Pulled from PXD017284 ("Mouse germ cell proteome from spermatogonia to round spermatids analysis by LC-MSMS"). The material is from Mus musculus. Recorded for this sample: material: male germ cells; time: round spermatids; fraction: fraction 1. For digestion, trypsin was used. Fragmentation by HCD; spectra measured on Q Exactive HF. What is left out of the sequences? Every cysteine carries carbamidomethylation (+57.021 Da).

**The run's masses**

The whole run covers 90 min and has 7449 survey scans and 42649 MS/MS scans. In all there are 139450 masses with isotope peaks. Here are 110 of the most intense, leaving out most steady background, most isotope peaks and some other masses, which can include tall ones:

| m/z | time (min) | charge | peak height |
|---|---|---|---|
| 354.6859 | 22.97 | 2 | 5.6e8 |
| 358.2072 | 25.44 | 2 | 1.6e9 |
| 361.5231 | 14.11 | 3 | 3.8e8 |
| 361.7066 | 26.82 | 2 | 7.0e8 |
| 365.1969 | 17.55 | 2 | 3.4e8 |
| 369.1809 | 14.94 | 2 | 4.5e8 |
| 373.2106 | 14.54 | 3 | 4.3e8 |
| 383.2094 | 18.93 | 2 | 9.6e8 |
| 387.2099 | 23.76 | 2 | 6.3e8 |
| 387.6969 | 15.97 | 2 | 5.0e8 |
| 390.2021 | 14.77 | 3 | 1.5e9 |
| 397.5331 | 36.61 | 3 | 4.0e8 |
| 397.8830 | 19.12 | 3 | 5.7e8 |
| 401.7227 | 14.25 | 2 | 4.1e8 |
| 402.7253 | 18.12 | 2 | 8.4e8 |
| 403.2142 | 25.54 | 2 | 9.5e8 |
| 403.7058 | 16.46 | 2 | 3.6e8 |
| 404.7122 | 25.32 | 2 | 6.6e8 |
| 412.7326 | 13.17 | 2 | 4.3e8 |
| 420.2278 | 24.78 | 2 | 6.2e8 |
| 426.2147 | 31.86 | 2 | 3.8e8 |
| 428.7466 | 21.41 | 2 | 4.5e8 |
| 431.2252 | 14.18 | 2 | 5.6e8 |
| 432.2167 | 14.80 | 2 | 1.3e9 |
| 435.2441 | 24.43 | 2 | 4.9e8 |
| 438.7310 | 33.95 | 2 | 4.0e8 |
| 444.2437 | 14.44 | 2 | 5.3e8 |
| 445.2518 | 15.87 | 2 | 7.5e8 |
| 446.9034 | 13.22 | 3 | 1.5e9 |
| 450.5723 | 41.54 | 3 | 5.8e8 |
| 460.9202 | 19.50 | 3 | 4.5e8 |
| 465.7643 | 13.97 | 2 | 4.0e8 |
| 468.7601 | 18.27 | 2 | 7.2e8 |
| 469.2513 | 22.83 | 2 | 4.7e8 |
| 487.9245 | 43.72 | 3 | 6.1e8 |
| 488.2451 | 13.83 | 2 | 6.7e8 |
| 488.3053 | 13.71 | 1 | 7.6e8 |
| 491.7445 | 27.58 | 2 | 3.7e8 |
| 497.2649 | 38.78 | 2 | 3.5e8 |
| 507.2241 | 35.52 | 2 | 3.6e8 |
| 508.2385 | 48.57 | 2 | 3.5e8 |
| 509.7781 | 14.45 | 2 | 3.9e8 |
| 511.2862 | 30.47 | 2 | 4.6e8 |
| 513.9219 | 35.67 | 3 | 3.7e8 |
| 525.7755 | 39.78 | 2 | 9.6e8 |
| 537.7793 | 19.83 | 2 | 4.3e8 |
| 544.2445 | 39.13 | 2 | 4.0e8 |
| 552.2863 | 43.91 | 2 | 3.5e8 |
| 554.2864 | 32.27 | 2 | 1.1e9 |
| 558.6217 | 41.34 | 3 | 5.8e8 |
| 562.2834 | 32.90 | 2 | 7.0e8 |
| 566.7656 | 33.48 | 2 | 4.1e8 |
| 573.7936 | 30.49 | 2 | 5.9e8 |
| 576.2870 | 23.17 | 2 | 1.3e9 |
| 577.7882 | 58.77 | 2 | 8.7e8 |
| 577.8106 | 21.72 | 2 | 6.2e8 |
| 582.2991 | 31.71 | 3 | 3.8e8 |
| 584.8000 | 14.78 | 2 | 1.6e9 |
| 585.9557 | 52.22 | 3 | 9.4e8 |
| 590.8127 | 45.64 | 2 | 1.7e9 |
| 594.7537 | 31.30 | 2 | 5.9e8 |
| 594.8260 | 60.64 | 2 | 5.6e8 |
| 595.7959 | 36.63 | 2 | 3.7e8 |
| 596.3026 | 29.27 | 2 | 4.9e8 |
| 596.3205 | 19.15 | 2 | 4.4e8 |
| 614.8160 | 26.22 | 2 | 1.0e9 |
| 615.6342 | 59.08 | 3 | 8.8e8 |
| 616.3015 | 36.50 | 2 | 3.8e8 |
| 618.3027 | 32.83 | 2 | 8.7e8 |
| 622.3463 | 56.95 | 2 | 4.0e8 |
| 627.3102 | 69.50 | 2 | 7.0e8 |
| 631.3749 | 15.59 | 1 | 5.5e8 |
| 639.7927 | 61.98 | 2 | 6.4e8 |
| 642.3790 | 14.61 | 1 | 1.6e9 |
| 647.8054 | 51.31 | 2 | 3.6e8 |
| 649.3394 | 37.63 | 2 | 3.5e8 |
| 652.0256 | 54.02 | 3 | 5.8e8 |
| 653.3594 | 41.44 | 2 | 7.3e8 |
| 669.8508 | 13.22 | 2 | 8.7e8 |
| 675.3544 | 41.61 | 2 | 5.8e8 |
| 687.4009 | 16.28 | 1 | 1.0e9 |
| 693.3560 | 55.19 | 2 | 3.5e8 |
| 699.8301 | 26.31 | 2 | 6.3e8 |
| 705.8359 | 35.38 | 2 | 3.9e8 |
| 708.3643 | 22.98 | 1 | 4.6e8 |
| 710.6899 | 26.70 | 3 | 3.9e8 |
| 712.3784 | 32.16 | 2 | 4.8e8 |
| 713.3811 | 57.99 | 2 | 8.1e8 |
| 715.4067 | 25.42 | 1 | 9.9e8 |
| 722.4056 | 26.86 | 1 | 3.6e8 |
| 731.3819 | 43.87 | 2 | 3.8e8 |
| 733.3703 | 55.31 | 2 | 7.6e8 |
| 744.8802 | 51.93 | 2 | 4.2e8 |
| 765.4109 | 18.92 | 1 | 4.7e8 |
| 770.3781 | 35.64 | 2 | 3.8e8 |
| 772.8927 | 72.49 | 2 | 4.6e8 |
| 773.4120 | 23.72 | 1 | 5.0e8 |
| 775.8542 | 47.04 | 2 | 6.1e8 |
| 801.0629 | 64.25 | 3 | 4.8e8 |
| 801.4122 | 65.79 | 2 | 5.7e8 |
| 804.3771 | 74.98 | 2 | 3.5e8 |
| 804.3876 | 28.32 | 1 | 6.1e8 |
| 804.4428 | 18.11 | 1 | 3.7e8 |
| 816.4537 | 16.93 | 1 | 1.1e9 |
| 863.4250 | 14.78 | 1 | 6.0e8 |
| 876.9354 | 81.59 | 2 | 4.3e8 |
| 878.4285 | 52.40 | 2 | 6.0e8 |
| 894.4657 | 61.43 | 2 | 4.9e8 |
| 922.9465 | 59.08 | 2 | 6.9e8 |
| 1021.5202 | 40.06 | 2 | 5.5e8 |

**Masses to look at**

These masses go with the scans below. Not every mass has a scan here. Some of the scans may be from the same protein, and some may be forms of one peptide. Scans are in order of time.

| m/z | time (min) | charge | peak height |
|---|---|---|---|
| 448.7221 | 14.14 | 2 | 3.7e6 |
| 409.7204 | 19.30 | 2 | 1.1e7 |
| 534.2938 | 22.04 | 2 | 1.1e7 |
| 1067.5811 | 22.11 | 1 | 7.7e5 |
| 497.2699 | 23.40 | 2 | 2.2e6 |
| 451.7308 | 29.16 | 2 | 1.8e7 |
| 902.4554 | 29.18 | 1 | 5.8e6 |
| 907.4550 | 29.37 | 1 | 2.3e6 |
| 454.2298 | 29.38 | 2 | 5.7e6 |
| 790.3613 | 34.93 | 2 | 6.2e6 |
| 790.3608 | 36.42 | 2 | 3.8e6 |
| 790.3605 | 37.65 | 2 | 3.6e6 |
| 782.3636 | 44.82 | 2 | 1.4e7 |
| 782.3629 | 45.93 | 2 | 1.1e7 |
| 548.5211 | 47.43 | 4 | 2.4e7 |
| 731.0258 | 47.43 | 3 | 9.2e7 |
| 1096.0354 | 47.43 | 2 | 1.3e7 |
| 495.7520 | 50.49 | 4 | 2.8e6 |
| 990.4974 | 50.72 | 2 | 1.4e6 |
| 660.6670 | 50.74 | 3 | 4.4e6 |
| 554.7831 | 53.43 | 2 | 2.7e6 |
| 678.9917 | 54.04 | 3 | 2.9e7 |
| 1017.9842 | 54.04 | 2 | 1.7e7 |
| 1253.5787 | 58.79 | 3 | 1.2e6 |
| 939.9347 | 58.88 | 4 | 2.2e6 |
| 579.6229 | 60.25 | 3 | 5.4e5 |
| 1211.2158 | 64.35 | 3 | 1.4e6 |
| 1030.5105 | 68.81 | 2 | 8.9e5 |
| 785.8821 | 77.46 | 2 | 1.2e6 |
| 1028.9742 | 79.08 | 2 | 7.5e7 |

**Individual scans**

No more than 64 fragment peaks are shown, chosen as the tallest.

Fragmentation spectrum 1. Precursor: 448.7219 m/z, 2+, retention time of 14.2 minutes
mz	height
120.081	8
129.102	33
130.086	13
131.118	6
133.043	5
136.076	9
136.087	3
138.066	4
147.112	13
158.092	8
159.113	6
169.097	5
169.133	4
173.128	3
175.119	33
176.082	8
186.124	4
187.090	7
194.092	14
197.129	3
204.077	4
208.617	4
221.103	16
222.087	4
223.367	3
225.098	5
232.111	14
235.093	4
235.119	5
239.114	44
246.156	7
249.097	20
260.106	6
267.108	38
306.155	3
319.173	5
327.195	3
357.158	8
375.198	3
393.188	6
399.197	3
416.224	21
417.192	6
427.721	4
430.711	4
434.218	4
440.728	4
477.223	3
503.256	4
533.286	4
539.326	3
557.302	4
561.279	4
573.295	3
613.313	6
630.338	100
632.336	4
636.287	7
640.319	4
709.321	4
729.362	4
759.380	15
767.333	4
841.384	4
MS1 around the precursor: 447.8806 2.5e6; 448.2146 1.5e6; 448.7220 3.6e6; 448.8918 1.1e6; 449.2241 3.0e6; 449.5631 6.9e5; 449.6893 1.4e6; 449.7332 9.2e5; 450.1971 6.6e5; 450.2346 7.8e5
Possible peptides:
  HEPVCVR [firm, 99%]
Matched peaks: 133.04 (imm. C(cam)); 158.09 (y1-NH3); 169.13 (internal-PV-CO); 175.12 (y1); 197.13 (internal-PV); 232.11 (internal-VC-CO); 239.11 (a2); 249.10 (b2-H2O); 260.11 (internal-VC); 267.11 (b2); 357.16 (internal-PVC); 417.19 (y3-NH3); 434.22 (y3); 533.29 (y4); 613.31 (y5-NH3); 630.34 (y5); 759.38 (y6)
Looks chimeric with: LCVQNSHQEAR [z=3] - 246.16 (y2); 375.20 (y3); 503.26 (y4); 640.32 (y5); 841.38 (y7)

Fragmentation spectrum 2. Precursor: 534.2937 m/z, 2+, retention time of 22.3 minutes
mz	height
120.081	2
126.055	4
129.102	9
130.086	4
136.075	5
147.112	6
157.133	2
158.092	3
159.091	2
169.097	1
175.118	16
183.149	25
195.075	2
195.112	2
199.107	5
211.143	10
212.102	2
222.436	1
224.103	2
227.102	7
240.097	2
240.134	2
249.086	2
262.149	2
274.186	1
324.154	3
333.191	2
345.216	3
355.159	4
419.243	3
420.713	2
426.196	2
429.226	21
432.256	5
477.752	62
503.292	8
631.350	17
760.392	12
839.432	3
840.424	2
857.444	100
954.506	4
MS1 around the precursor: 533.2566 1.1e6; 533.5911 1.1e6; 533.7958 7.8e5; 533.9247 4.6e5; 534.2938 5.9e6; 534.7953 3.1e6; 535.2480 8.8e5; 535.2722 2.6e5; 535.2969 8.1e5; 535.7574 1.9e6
Possible peptides:
  LPPEQASAVR [firm, 99%]
Matched peaks: 158.09 (y1-NH3); 175.12 (y1); 183.15 (a2); 195.11 (internal-PP); 199.11 (internal-PE-CO); 211.14 (b2); 227.10 (internal-PE); 274.19 (y2); 324.15 (internal-PPE); 355.16 (internal-PEQ); 420.71 (y8-NH3 2+); 426.20 (internal-PEQA); 429.23 (y8 2+); 432.26 (y4); 477.75 (y9 2+); 503.29 (y5); 631.35 (y6); 760.39 (y7); 839.43 (y8-H2O); 840.42 (y8-NH3); 857.44 (y8); 954.51 (y9)

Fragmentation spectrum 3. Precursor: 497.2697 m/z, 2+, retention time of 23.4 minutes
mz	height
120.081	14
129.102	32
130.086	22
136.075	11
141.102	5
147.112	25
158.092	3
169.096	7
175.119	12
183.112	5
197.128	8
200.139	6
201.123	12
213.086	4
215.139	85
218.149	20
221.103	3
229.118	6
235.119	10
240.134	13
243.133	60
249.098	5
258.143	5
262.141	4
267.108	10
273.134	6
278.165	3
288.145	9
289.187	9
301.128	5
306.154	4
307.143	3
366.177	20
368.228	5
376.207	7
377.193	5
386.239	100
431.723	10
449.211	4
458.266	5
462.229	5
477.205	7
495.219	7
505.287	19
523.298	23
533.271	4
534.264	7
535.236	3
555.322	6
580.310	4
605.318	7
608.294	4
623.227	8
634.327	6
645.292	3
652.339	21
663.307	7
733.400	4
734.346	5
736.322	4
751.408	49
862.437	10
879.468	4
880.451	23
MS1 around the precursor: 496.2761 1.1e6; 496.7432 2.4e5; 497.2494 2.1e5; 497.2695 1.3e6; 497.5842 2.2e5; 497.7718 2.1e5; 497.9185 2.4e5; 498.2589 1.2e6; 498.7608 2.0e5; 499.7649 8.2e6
Possible peptides:
  KNQEYIAK [tentative, 50%]
Matched peaks: 129.10 (y1-H2O); 130.09 (y1-NH3); 136.08 (imm. Y); 147.11 (y1); 200.14 (y2-H2O); 201.12 (y2-NH3); 218.15 (y2); 376.21 (y6 2+); 645.29 (b5-H2O); 663.31 (b5); 751.41 (y6)

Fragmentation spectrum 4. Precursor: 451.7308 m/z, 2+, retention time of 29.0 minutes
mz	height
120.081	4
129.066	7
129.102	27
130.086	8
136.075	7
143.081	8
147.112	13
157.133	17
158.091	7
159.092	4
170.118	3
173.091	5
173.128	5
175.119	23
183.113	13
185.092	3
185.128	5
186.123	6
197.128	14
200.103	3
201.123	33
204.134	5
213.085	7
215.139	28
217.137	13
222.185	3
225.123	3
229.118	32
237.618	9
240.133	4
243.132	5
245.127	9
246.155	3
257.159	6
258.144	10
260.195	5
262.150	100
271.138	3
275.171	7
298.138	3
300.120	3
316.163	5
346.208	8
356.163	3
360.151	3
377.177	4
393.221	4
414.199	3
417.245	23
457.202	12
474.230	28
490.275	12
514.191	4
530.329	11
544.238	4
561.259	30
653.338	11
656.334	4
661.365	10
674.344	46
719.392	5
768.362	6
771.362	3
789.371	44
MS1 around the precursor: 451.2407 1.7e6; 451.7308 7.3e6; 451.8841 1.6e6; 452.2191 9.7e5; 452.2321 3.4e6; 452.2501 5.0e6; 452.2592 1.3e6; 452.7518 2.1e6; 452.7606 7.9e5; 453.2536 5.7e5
Possible peptides:
  IDLSPDSR [firm, 99%]
Matched peaks: 158.09 (y1-NH3); 175.12 (y1); 185.09 (internal-SP); 201.12 (a2); 213.09 (internal-PD); 229.12 (b2); 237.62 (y4 2+); 245.13 (y2-NH3); 262.15 (y2); 300.12 (internal-SPD); 360.15 (y3-NH3); 377.18 (y3); 457.20 (y4-NH3); 474.23 (y4); 544.24 (y5-NH3); 561.26 (y5); 656.33 (y6-H2O); 674.34 (y6); 771.36 (y7-H2O); 789.37 (y7)

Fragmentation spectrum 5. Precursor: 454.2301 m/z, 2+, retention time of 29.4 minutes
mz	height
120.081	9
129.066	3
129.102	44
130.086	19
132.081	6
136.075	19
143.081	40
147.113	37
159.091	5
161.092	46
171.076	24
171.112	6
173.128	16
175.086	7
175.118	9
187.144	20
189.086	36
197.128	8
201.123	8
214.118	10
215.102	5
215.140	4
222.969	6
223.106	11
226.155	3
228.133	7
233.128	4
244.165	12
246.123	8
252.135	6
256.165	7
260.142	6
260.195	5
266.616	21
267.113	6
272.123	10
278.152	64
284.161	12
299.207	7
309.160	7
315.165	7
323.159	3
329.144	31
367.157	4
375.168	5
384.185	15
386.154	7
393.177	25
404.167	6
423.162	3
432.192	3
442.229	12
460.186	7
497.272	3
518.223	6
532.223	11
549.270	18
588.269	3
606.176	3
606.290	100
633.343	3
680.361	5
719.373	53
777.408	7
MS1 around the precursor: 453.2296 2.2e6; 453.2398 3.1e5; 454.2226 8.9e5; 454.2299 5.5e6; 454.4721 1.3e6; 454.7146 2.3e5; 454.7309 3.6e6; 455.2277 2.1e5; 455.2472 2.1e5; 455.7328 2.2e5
Possible peptides:
  STLGGVN[Deamidated]MK [firm, 99%]
Matched peaks: 129.10 (y1-H2O); 130.09 (y1-NH3); 147.11 (y1); 161.09 (a2); 171.08 (b2-H2O); 171.11 (internal-LG); 187.14 (internal-TL-CO); 189.09 (b2); 197.13 (internal-TL-H2O); 214.12 (internal-GGV); 215.10 (internal-VN[Deamidated]); 215.14 (internal-TL); 228.13 (internal-LGG); 260.14 (y2-H2O); 272.12 (internal-GVN[Deamidated]); 278.15 (y2); 284.16 (b3-H2O); 329.14 (internal-GGVN[Deamidated]); 375.17 (y3-H2O); 393.18 (y3); 497.27 (b6-H2O); 549.27 (y5); 606.29 (y6); 719.37 (y7)

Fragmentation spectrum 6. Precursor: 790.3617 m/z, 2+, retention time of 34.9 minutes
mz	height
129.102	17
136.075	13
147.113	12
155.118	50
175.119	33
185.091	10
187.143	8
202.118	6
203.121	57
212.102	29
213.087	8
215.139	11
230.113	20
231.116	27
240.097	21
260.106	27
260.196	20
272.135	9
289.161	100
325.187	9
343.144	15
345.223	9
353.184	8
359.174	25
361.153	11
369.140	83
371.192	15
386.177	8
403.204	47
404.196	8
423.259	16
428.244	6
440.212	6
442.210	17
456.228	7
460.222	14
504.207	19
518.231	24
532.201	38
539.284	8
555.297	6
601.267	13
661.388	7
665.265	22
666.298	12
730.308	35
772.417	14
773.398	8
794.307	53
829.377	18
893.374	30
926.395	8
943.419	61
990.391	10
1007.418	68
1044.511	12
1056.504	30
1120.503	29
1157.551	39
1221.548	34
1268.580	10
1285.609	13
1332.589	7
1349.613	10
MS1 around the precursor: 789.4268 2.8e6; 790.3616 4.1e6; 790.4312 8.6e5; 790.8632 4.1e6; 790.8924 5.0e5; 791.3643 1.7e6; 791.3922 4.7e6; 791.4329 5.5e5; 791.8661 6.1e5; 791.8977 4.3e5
Possible peptides:
  VMQTLNVEM[Oxidation]N[Deamidated]NNR [fair, 70%]
  VMQTLNVEM[Oxidation]NN[Deamidated]NR [speculative, 30%]
The site of the modification is ambiguous.
Matched peaks (best match): 175.12 (y1); 187.14 (internal-TL-CO); 202.12 (internal-QT-CO); 203.12 (a2); 212.10 (internal-QT-H2O); 215.14 (internal-TL); 230.11 (internal-QT); 231.12 (b2); 260.11 (internal-MQ); 272.14 (y2-NH3); 289.16 (y2); 343.14 (internal-MQT-H2O); 359.17 (b3); 361.15 (internal-MQT); 386.18 (y3-NH3); 403.20 (y3); 442.21 (b4-H2O); 460.22 (b4); 518.23 (y4); 555.30 (b5-H2O); 601.27 (y5-CH4SO); 665.27 (y5); 666.30 (y11-H2O 2+); 730.31 (y6-CH4SO); 794.31 (y6); 829.38 (y7-CH4SO); 893.37 (y7); 943.42 (y8-CH4SO); 990.39 (y8-NH3); 1007.42 (y8); 1056.50 (y9-CH4SO); 1120.50 (y9); 1157.55 (y10-CH4SO); 1221.55 (y10); 1285.61 (y11-CH4SO); 1332.59 (y11-NH3); 1349.61 (y11)

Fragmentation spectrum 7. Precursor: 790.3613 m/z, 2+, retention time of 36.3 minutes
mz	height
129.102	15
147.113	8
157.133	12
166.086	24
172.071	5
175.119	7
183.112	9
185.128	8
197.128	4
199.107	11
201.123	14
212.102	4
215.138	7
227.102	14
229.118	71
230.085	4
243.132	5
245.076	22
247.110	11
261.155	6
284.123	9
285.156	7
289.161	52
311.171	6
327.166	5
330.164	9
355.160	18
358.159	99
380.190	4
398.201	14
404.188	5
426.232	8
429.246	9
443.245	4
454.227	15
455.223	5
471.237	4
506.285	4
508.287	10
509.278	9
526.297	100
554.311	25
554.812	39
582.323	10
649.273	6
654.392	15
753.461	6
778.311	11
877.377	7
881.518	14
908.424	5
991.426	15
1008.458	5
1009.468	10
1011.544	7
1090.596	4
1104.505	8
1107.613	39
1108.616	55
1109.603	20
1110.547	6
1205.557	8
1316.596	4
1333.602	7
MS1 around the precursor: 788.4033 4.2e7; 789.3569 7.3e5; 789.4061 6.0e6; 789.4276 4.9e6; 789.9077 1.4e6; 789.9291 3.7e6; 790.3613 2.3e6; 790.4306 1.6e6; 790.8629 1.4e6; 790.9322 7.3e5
Possible peptides:
  VM[Oxidation]QTLNVEMNN[Deamidated]NR [good, 90%]
Matched peaks: 175.12 (y1); 183.11 (b2-CH4SO); 247.11 (b2); 289.16 (y2); 311.17 (b3-CH4SO); 404.19 (y3); 649.27 (y5); 778.31 (y6); 877.38 (y7); 991.43 (y8); 1104.51 (y9); 1205.56 (y10); 1316.60 (y11-NH3); 1333.60 (y11)

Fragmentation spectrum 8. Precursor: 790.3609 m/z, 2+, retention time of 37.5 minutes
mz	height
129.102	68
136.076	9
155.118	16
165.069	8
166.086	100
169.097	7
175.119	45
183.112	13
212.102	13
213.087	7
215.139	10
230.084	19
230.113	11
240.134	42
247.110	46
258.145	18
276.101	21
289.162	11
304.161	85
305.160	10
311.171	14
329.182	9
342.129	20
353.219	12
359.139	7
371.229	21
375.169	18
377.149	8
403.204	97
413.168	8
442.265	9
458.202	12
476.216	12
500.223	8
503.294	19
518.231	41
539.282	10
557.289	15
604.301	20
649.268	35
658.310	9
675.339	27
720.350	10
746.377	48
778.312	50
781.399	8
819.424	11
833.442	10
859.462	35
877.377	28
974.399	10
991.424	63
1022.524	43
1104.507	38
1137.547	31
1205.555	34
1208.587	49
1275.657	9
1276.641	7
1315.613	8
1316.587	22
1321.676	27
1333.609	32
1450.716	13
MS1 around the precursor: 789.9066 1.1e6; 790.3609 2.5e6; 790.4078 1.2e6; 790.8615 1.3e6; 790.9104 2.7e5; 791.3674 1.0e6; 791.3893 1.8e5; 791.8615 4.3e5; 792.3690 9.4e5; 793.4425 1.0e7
The same precursor as scan 7. A modification may sit on another residue here, which would move the fragments between the two sites. Recurring here: that scan's y2, y5, y6, y7, y8, y9, y10 and y11.
Possible peptides:
  VM[Oxidation]QTLNVEMN[Deamidated]NNR [good, 95%]
Matched peaks: 175.12 (y1); 183.11 (b2-CH4SO); 247.11 (b2); 289.16 (y2); 311.17 (b3-CH4SO); 329.18 (internal-TLN); 359.14 (internal-M[Oxidation]QT-H2O); 375.17 (b3); 377.15 (internal-M[Oxidation]QT); 403.20 (y3); 458.20 (b4-H2O); 476.22 (b4); 500.22 (y4-H2O); 518.23 (y4); 649.27 (y5); 658.31 (y11-H2O 2+); 778.31 (y6); 877.38 (y7); 974.40 (y8-NH3); 991.42 (y8); 1104.51 (y9); 1205.56 (y10); 1315.61 (y11-H2O); 1316.59 (y11-NH3); 1333.61 (y11)

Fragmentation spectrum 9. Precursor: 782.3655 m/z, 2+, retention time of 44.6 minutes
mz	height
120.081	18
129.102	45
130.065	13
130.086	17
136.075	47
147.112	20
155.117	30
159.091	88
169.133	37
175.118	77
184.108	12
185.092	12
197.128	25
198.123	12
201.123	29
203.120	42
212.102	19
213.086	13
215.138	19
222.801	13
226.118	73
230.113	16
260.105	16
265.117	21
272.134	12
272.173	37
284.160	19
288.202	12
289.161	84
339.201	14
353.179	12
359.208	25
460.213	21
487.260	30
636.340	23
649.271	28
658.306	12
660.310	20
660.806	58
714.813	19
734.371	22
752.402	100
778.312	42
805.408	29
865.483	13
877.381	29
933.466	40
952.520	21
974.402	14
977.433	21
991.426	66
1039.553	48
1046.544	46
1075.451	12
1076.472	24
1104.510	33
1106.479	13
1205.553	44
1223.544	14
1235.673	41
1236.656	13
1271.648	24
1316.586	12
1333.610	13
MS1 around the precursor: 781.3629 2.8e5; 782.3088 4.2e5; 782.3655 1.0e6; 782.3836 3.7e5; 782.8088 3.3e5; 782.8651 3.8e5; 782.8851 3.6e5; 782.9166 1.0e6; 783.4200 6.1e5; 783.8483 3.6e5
Compared with scan 8, the neutral mass is about 15.99 Da lighter. Recurring here: scan 8's y2, y5, y6, y7, y8, y9, y10 and y11.
Possible peptides:
  VMQTLNVEMNN[Deamidated]NR [good, 95%]
Matched peaks: 175.12 (y1); 203.12 (a2); 272.13 (y2-NH3); 289.16 (y2); 649.27 (y5); 658.31 (y11-H2O 2+); 778.31 (y6); 877.38 (y7); 974.40 (y8-NH3); 991.43 (y8); 1104.51 (y9); 1205.55 (y10); 1316.59 (y11-NH3); 1333.61 (y11)

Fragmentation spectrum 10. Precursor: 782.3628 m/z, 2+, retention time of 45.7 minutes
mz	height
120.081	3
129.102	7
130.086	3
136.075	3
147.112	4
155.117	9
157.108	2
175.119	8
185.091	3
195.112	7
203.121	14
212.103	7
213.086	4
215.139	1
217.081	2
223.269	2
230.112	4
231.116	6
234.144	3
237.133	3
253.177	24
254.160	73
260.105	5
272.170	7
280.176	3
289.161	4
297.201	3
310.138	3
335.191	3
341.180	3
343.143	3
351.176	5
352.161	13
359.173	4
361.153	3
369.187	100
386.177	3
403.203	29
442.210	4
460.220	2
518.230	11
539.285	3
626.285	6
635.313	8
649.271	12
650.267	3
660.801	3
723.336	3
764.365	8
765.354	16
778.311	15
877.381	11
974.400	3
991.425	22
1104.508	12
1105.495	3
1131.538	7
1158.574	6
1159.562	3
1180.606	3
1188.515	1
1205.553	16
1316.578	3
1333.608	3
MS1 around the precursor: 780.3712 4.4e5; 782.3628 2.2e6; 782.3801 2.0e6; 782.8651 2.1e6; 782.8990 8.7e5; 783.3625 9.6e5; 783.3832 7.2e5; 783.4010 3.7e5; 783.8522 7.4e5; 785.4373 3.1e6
Same precursor as scan 9. A modification may sit on another residue here, which would move the fragments between the two sites. Shared peaks include scan 9's y2, y5, y6, y7, y8, y9, y10 and y11.
Possible peptides:
  VMQTLNVEMN[Deamidated]NNR [firm, 99%]
Matched peaks: 157.11 (y1-H2O); 175.12 (y1); 203.12 (a2); 231.12 (b2); 289.16 (y2); 343.14 (internal-MQT-H2O); 359.17 (b3); 361.15 (internal-MQT); 386.18 (y3-NH3); 403.20 (y3); 442.21 (b4-H2O); 460.22 (b4); 518.23 (y4); 649.27 (y5); 778.31 (y6); 877.38 (y7); 974.40 (y8-NH3); 991.43 (y8); 1104.51 (y9); 1205.55 (y10); 1316.58 (y11-NH3); 1333.61 (y11)

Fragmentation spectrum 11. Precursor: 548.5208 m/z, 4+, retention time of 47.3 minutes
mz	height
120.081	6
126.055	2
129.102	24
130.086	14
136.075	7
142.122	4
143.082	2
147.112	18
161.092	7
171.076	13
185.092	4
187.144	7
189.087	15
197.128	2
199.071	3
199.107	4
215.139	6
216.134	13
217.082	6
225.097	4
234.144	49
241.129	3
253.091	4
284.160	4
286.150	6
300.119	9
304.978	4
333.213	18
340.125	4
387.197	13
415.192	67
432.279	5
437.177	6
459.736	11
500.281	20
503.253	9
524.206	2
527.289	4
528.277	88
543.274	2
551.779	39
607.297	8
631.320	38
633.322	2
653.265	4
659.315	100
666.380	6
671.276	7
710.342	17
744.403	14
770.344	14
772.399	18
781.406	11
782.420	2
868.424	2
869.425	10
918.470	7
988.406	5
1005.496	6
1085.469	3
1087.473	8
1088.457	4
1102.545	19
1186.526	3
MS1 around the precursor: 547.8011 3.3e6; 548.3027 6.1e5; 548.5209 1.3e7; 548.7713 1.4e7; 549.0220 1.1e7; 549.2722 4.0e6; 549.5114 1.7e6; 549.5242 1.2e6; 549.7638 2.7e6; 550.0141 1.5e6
Possible peptides:
  REEIMITSEPSHDSFVVSK [firm, 99%]
Matched peaks: 120.08 (imm. F); 129.10 (y1-H2O); 130.09 (y1-NH3); 147.11 (y1); 161.09 (internal-TS-CO); 171.08 (internal-TS-H2O); 185.09 (internal-PS); 187.14 (internal-IT-CO); 189.09 (internal-TS); 197.13 (internal-IT-H2O); 199.07 (internal-SE-H2O); 215.14 (internal-IT); 216.13 (y2-H2O); 217.08 (internal-SE); 225.10 (internal-SH); 234.14 (y2); 253.09 (internal-HD); 286.15 (b2); 333.21 (y3); 340.13 (internal-SHD); 387.20 (a3); 415.19 (b3); 432.28 (y4); 437.18 (internal-PSHD); 459.74 (y8 2+); 500.28 (a4); 503.25 (y9 2+); 524.21 (internal-PSHDS); 528.28 (b4); 551.78 (y10 2+); 607.30 (y11-H2O 2+); 631.32 (a5); 659.32 (b5); 666.38 (y6); 671.28 (internal-PSHDSF); 710.34 (y13 2+); 744.40 (a6); 772.40 (b6); 781.41 (y7); 918.47 (y8); 1005.50 (y9); 1102.55 (y10)

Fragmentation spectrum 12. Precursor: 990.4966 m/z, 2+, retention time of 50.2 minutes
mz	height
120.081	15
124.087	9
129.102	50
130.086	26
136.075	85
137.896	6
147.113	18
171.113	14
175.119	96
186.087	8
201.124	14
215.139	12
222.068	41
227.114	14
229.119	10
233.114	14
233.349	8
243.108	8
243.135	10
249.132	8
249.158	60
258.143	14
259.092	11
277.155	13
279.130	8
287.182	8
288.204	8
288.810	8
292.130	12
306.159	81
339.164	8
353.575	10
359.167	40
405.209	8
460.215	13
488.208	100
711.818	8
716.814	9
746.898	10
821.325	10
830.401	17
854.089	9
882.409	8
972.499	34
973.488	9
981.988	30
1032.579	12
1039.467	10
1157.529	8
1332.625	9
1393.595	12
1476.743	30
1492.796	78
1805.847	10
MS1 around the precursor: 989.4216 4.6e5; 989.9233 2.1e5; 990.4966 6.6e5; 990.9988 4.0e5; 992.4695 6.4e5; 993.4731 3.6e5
Possible peptides:
  SRDEPPHELENQFILR [good, 90%]
Matched peaks: 120.08 (imm. F); 175.12 (y1); 227.11 (b2-NH3); 288.20 (y2); 359.17 (b3); 460.22 (a4); 488.21 (b4); 716.81 (b12 2+); 746.90 (y12 2+); 981.99 (precursor-NH3 2+); 1032.58 (y8); 1492.80 (y12)

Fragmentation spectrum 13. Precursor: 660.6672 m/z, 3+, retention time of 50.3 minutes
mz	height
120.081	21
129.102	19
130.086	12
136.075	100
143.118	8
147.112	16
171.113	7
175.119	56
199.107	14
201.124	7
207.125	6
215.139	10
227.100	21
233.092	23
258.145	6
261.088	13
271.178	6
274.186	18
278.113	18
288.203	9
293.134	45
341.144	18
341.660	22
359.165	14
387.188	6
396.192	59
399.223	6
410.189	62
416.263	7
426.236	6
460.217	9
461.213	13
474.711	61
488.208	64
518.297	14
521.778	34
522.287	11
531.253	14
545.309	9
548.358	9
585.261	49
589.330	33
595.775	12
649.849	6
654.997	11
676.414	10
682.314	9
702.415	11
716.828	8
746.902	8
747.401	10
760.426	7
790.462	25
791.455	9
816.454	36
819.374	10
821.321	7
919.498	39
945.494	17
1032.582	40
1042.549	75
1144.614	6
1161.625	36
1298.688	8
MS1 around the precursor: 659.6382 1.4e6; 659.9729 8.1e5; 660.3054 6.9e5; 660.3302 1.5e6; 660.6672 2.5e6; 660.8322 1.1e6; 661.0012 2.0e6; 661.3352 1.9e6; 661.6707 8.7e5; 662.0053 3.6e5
The same neutral mass as scan 12, in a different charge state and at about the same time. The peaks in common include scan 12's b3, b4, b12 2+, y1, y2, y8 and y12 2+.
Possible peptides:
  SRDEPPHELENQFILR [firm, 99%]
Matched peaks: 120.08 (imm. F); 175.12 (y1); 199.11 (internal-EP-CO); 227.10 (internal-EP); 271.18 (y2-NH3); 288.20 (y2); 293.13 (b5 2+); 341.66 (b6 2+); 359.17 (b3); 410.19 (b7 2+); 460.22 (a4); 461.21 (internal-EPPH); 474.71 (b8 2+); 488.21 (b4); 531.25 (b9 2+); 548.36 (y4); 585.26 (b5); 595.78 (b10 2+); 649.85 (y10 2+); 655.00 (precursor-NH3 3+); 676.41 (y5); 682.31 (b6); 716.83 (b12 2+); 746.90 (y12 2+); 747.40 (y12 2+ iso1); 790.46 (y6); 819.37 (b7); 919.50 (y7); 1032.58 (y8); 1161.63 (y9); 1298.69 (y10)

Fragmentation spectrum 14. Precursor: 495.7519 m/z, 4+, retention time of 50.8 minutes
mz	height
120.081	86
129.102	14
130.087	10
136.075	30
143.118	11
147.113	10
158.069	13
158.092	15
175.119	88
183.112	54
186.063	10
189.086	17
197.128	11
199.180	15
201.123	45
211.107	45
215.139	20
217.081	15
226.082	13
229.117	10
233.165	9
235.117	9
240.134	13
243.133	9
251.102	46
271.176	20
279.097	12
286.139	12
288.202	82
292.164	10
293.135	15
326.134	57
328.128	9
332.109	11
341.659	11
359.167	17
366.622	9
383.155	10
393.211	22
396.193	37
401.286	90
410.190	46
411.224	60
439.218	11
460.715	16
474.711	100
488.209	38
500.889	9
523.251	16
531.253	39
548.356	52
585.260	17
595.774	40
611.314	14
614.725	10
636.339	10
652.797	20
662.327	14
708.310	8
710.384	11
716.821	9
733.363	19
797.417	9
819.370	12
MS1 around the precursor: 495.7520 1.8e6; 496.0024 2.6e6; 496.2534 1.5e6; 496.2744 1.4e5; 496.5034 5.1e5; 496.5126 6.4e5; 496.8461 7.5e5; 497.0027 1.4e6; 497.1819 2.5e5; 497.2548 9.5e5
Same neutral mass as scan 12, in a different charge state. The peaks in common include scan 12's b3, b4, b12 2+, y1 and y2.
Possible peptides:
  SRDEPPHELENQFILR [firm, 99%]
Matched peaks: 120.08 (imm. F); 158.09 (y1-NH3); 175.12 (y1); 215.14 (internal-EL-CO); 235.12 (internal-PH); 243.13 (internal-EL); 271.18 (y2-NH3); 288.20 (y2); 293.14 (b5 2+); 341.66 (b6 2+); 359.17 (b3); 401.29 (y3); 410.19 (b7 2+); 474.71 (b8 2+); 488.21 (b4); 531.25 (b9 2+); 548.36 (y4); 585.26 (b5); 595.77 (b10 2+); 652.80 (b11 2+); 708.31 (b12-NH3 2+); 716.82 (b12 2+); 819.37 (b7)

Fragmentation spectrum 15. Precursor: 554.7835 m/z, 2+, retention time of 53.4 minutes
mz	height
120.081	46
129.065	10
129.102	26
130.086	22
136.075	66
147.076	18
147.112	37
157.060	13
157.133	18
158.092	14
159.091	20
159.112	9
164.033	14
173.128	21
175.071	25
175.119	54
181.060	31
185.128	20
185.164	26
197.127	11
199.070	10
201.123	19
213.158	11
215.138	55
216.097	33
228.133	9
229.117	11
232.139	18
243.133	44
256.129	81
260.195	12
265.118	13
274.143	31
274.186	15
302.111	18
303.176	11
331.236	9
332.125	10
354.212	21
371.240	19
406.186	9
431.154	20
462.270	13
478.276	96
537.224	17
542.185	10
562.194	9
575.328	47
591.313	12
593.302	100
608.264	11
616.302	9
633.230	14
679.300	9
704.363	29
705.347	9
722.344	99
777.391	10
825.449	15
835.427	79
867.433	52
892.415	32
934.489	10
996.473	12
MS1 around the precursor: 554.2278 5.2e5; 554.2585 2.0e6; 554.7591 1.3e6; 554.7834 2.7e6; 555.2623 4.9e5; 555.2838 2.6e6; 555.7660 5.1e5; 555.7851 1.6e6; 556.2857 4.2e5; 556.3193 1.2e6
Possible peptides:
  SSVLEN[Deamidated]FVGR [firm, 99%]
Matched peaks: 120.08 (imm. F); 147.08 (a2); 157.06 (b2-H2O); 158.09 (y1-NH3); 175.07 (b2); 175.12 (y1); 185.16 (internal-VL-CO); 213.16 (internal-VL); 215.14 (internal-LE-CO); 232.14 (y2); 243.13 (internal-LE); 256.13 (b3-H2O); 478.28 (y4); 593.30 (y5); 722.34 (y6); 835.43 (y7); 934.49 (y8)

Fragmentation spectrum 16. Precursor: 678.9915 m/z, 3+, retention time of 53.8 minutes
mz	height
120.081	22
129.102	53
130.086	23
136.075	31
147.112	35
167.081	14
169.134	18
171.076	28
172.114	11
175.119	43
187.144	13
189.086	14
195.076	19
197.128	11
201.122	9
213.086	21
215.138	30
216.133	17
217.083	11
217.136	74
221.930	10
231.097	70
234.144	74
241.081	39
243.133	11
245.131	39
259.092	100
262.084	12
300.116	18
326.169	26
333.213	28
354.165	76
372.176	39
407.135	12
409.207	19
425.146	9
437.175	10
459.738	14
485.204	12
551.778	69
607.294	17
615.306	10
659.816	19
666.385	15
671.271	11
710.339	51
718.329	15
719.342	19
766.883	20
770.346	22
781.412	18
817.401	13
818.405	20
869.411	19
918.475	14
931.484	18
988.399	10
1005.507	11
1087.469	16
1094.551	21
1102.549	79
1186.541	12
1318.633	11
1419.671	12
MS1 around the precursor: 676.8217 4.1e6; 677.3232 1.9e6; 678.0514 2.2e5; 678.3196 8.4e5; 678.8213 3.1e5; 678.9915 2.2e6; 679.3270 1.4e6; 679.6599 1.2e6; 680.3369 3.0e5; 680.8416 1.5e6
Relative to scan 11, this peptide measures about 156.10 Da lighter. Recurring here: scan 11's y6, y7, y8, y8 2+, y9, y10, y10 2+ and y13 2+. Moved by the same mass: that scan's b3 to 259.09 (b2 here), b4 to 372.18 (b3 here).
Possible peptides:
  EEIMITSEPSHDSFVVSK [firm, 99%]
Matched peaks: 120.08 (imm. F); 129.10 (y1-H2O); 130.09 (y1-NH3); 147.11 (y1); 171.08 (internal-TS-H2O); 187.14 (internal-IT-CO); 189.09 (internal-TS); 197.13 (internal-IT-H2O); 215.14 (internal-IT); 216.13 (y2-H2O); 217.08 (internal-SE); 217.14 (internal-IM-CO); 231.10 (a2); 234.14 (y2); 241.08 (b2-H2O); 243.13 (internal-EI); 245.13 (internal-IM); 259.09 (b2); 333.21 (y3); 354.17 (b3-H2O); 372.18 (b3); 437.18 (internal-PSHD); 459.74 (y8 2+); 485.20 (b4-H2O); 551.78 (y10 2+); 607.29 (y11-H2O 2+); 659.82 (y12 2+); 666.39 (y6); 710.34 (y13 2+); 766.88 (y14 2+); 781.41 (y7); 918.48 (y8); 1005.51 (y9); 1102.55 (y10); 1318.63 (y12); 1419.67 (y13)

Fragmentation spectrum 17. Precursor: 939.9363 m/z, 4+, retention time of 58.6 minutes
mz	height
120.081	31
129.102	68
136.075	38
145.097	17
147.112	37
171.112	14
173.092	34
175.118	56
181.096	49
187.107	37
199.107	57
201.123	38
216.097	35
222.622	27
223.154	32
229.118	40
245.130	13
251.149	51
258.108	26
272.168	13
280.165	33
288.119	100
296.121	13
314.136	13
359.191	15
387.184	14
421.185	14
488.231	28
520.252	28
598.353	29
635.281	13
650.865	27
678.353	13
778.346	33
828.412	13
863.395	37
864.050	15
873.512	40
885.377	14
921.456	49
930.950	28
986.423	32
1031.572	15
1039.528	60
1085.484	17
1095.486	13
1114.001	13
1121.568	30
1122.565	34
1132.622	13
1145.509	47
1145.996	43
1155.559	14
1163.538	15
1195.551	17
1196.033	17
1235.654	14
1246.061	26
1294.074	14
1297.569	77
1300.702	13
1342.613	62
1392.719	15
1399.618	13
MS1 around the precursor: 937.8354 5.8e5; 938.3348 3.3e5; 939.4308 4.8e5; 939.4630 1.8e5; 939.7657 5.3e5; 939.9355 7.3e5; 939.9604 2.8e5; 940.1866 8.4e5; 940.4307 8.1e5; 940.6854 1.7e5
Possible peptides:
  TADVSQMLLCSADDGDPHTSPEEPATSAGATVVGNKK [good, 90%]
Matched peaks: 129.10 (y1-H2O); 145.10 (a2); 147.11 (y1); 173.09 (b2); 216.10 (internal-SAG); 288.12 (b3); 296.12 (internal-SPE-H2O); 314.14 (internal-SPE); 359.19 (a4); 387.18 (b4); 520.25 (internal-PHTSP); 650.87 (y14 2+); 873.51 (y9); 1031.57 (y11); 1039.53 (y21 2+); 1132.62 (y12); 1195.55 (y35 3+); 1300.70 (y14); 1399.62 (y28 2+)

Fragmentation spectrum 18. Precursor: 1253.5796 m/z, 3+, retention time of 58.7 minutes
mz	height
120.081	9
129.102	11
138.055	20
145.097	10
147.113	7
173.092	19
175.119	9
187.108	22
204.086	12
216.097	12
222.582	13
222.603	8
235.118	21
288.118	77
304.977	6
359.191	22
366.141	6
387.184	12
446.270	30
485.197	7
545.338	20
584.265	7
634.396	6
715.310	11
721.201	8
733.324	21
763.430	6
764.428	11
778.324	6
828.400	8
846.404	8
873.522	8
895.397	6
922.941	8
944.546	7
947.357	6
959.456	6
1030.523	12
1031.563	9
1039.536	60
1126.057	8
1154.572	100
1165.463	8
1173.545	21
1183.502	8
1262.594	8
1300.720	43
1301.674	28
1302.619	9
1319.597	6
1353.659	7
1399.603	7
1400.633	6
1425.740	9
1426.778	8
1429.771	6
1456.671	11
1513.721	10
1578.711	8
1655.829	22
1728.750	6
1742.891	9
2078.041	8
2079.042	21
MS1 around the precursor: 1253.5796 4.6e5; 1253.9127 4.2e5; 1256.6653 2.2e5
Possible peptides:
  TADVSQMLLCSADDGDPHTSPEEPATSAGATVVGNKK selected as M+2 [good, 90%]
Matched peaks: 129.10 (y1-H2O); 145.10 (a2); 147.11 (y1); 173.09 (b2); 187.11 (internal-VS); 216.10 (internal-SQ); 235.12 (internal-PH); 288.12 (b3); 359.19 (a4); 387.18 (b4); 446.27 (y4); 545.34 (y5); 584.27 (b6-H2O); 715.31 (b7-H2O); 733.32 (b7); 828.40 (b8-H2O); 846.40 (b8); 873.52 (y9); 944.55 (y10); 1030.52 (y21-H2O 2+); 1039.54 (y21 2+); 1300.72 (y14); 1319.60 (y27 2+); 1399.60 (y28 2+); 1429.77 (y15); 1655.83 (y17); 1742.89 (y18); 2078.04 (y21); 2079.04 (y21 iso1)

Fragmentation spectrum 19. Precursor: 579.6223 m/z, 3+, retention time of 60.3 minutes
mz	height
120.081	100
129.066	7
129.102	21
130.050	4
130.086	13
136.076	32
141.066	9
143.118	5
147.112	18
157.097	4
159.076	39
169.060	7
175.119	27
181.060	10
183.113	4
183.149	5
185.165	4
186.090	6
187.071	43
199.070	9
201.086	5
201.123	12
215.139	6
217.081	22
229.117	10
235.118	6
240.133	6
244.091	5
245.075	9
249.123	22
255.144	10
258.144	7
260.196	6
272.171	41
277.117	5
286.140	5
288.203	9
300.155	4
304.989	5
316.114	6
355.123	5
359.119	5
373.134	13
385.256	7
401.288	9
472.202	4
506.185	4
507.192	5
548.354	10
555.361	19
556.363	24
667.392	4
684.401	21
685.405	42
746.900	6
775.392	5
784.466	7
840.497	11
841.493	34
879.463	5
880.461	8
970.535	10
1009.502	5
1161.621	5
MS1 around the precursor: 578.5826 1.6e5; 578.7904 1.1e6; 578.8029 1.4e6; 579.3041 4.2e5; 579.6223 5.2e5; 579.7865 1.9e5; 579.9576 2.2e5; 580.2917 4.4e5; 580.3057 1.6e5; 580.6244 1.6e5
Against scan 14, the neutral mass is about 243.13 Da lighter. Recurring here: that scan's y1, y2, y3 and y4. Shifted by that mass: that scan's b4 to 245.08 (b2 here).
Possible peptides:
  DEPPHELENQFILR [good, 90%]
Matched peaks: 120.08 (imm. F); 175.12 (y1); 217.08 (a2); 245.08 (b2); 288.20 (y2); 401.29 (y3); 548.35 (y4); 746.90 (y12 2+); 1161.62 (y9)
Looks chimeric with: DAEGVEGLIPR [z=2] - 187.07 (b2); 272.17 (y2); 316.11 (b3); 373.13 (b4); 385.26 (y3); 472.20 (b5); 555.36 (y5); 684.40 (y6); 840.50 (y8)

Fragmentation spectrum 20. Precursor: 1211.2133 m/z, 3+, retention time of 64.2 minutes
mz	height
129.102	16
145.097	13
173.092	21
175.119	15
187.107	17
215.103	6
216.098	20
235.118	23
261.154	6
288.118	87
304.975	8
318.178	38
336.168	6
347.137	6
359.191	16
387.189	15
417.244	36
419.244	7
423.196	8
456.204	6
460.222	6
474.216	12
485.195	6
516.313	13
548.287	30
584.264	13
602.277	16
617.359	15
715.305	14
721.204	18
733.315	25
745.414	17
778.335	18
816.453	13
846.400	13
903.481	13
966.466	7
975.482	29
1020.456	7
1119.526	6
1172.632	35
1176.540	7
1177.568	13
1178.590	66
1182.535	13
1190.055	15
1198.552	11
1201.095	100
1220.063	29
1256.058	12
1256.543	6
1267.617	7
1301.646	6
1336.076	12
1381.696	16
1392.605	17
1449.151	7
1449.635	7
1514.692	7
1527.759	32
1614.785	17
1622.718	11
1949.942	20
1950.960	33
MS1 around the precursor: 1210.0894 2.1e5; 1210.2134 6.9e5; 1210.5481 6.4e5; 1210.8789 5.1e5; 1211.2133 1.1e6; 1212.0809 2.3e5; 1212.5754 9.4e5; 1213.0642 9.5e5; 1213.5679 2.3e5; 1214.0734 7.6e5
Possible peptides:
  TADVSQMLLCSADDGDPHTSPEEPATSAGATVVGNK selected as M+3 [firm, 99%]
Matched peaks: 129.10 (y1-H2O); 145.10 (a2); 173.09 (b2); 187.11 (internal-VS); 215.10 (internal-DV); 216.10 (internal-SQ); 235.12 (internal-PH); 261.15 (y2); 288.12 (b3); 318.18 (y3); 336.17 (internal-PHT); 347.14 (internal-SQM); 359.19 (a4); 387.19 (b4); 417.24 (y4); 423.20 (internal-PHTS); 456.20 (b5-H2O); 460.22 (internal-SQML); 474.22 (b5); 516.31 (y5); 584.26 (b6-H2O); 602.28 (b6); 617.36 (y6); 715.31 (b7-H2O); 733.32 (b7); 745.41 (y8); 816.45 (y9); 846.40 (b8); 903.48 (y10); 966.47 (y20-H2O 2+); 975.48 (y20 2+); 1119.53 (b10); 1172.63 (y13); 1176.54 (y24 2+); 1301.65 (y14); 1392.61 (b13); 1527.76 (y16); 1614.79 (y17); 1949.94 (y20); 1950.96 (y20 iso1)

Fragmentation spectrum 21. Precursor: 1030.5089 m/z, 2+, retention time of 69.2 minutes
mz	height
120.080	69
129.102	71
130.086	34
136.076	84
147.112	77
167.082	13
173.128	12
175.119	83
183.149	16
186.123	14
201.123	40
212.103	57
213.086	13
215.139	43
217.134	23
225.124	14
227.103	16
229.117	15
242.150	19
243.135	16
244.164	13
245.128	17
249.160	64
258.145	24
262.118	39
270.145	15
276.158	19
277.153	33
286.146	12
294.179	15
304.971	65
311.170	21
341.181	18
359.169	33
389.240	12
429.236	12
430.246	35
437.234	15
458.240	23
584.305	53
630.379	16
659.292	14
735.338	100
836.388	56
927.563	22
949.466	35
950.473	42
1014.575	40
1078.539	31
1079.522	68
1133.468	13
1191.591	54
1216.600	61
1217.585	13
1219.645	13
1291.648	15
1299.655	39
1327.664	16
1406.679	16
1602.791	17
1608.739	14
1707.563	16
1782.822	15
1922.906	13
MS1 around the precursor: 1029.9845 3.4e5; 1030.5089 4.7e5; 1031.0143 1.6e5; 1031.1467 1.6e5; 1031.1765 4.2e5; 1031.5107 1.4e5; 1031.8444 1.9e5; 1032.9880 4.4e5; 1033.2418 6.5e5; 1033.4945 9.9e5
Possible peptides:
  FPNVEEQSDSPSIQLLEK [firm, 99%]
Matched peaks: 120.08 (imm. F); 129.10 (y1-H2O); 130.09 (y1-NH3); 147.11 (y1); 217.13 (a2); 245.13 (b2); 258.15 (y2-H2O); 276.16 (y2); 311.17 (internal-PNV); 359.17 (b3); 389.24 (y3); 430.25 (a4); 458.24 (b4); 630.38 (y5); 927.56 (y8); 1014.58 (y9); 1133.47 (b10); 1327.66 (y12-NH3); 1602.79 (y14)

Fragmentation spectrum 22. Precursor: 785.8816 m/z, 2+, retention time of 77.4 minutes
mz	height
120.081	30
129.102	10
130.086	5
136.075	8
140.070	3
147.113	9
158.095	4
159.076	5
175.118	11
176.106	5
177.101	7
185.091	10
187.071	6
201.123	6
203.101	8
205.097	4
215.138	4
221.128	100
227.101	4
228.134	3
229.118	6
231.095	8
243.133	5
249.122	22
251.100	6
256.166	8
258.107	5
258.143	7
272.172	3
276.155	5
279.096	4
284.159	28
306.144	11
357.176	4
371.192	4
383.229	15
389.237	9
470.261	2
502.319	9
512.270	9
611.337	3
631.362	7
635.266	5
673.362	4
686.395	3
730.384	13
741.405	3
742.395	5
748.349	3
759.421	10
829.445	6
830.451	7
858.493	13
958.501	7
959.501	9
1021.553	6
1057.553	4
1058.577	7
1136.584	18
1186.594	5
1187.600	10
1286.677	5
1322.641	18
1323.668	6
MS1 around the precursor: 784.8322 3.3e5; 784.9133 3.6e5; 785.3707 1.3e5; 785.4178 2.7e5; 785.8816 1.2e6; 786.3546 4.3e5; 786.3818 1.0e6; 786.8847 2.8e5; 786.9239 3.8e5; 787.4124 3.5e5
Possible peptides:
  TFGEN[Deamidated]YVQELLEK [firm, 99%]
Matched peaks: 120.08 (imm. F); 129.10 (y1-H2O); 130.09 (y1-NH3); 136.08 (imm. Y); 147.11 (y1); 159.08 (internal-GE-CO); 177.10 (internal-FG-CO); 187.07 (internal-GE); 205.10 (internal-FG); 215.14 (internal-EL-CO); 221.13 (a2); 228.13 (internal-VQ); 243.13 (internal-EL); 249.12 (b2); 251.10 (internal-N[Deamidated]Y-CO); 258.11 (internal-QE); 258.14 (y2-H2O); 276.16 (y2); 279.10 (internal-N[Deamidated]Y); 306.14 (b3); 357.18 (internal-VQE); 371.19 (internal-QEL); 389.24 (y3); 470.26 (internal-VQEL); 502.32 (y4); 631.36 (y5); 741.41 (y6-H2O); 742.40 (y6-NH3); 759.42 (y6); 858.49 (y7); 1021.55 (y8); 1136.58 (y9); 1322.64 (y11)

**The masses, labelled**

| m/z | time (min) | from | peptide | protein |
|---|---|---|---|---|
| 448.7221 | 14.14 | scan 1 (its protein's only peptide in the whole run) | HEPVCVR | D3Ertd751e (rests on one peptide) |
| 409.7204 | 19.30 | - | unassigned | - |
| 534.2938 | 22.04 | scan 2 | LPPEQASAVR | Taf7l2 |
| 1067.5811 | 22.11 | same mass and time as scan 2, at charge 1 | LPPEQASAVR | Taf7l2 |
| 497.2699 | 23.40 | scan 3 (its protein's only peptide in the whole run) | KNQEYIAK (uncertain) | Itpr1 (or a close relative), if the peptide is right (rests on one peptide) |
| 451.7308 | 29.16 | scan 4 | IDLSPDSR | Taf7l2 |
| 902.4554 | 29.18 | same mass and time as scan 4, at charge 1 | IDLSPDSR | Taf7l2 |
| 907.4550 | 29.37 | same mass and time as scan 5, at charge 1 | STLGGVN[Deamidated]MK | Shcbp1l |
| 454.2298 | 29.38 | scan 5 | STLGGVN[Deamidated]MK | Shcbp1l |
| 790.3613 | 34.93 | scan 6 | VMQTLNVEM[Oxidation]N[Deamidated]NNR (site uncertain) | Shcbp1l |
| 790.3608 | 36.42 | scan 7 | VM[Oxidation]QTLNVEMNN[Deamidated]NR | Shcbp1l |
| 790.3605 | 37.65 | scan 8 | VM[Oxidation]QTLNVEMN[Deamidated]NNR | Shcbp1l |
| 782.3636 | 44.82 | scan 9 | VMQTLNVEMNN[Deamidated]NR | Shcbp1l |
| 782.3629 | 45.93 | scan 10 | VMQTLNVEMN[Deamidated]NNR | Shcbp1l |
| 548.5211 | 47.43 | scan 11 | REEIMITSEPSHDSFVVSK | Shcbp1l |
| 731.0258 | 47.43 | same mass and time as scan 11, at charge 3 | REEIMITSEPSHDSFVVSK | Shcbp1l |
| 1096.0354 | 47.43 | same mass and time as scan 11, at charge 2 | REEIMITSEPSHDSFVVSK | Shcbp1l |
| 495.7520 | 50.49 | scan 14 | SRDEPPHELENQFILR | Taf7l2 |
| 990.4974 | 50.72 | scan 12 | SRDEPPHELENQFILR | Taf7l2 |
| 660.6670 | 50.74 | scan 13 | SRDEPPHELENQFILR | Taf7l2 |
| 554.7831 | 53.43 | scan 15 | SSVLEN[Deamidated]FVGR | Dnm2 (or a close relative) |
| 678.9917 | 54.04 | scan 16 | EEIMITSEPSHDSFVVSK | Shcbp1l |
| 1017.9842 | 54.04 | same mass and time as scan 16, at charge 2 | EEIMITSEPSHDSFVVSK | Shcbp1l |
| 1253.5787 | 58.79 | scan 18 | TADVSQMLLCSADDGDPHTSPEEPATSAGATVVGNKK selected as M+2 | Taf7l2 |
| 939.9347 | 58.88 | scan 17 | TADVSQMLLCSADDGDPHTSPEEPATSAGATVVGNKK | Taf7l2 |
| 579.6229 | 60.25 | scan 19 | DEPPHELENQFILR | Taf7l2 |
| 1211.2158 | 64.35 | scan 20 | TADVSQMLLCSADDGDPHTSPEEPATSAGATVVGNK selected as M+3 | Taf7l2 |
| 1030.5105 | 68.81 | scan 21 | FPNVEEQSDSPSIQLLEK | Ccdc42 |
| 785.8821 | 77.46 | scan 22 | TFGEN[Deamidated]YVQELLEK | Plpbp |
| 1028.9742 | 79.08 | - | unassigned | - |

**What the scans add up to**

- Scans 2, 4, 12, 13, 14, 17, 18, 19 and 20: 6 peptides of Taf7l2 (Taf7l2, Q3V063). These scans cover residues 4-29, 45-52 and 88-124 of its 378 residues.
- Scans 5, 6, 7, 8, 9, 10, 11 and 16: 4 peptides of Testicular spindle-associated protein SHCBP1L (Shcbp1l, Q3TTP0). These scans cover residues 436-454, 548-556 and 613-625 of its 639 residues.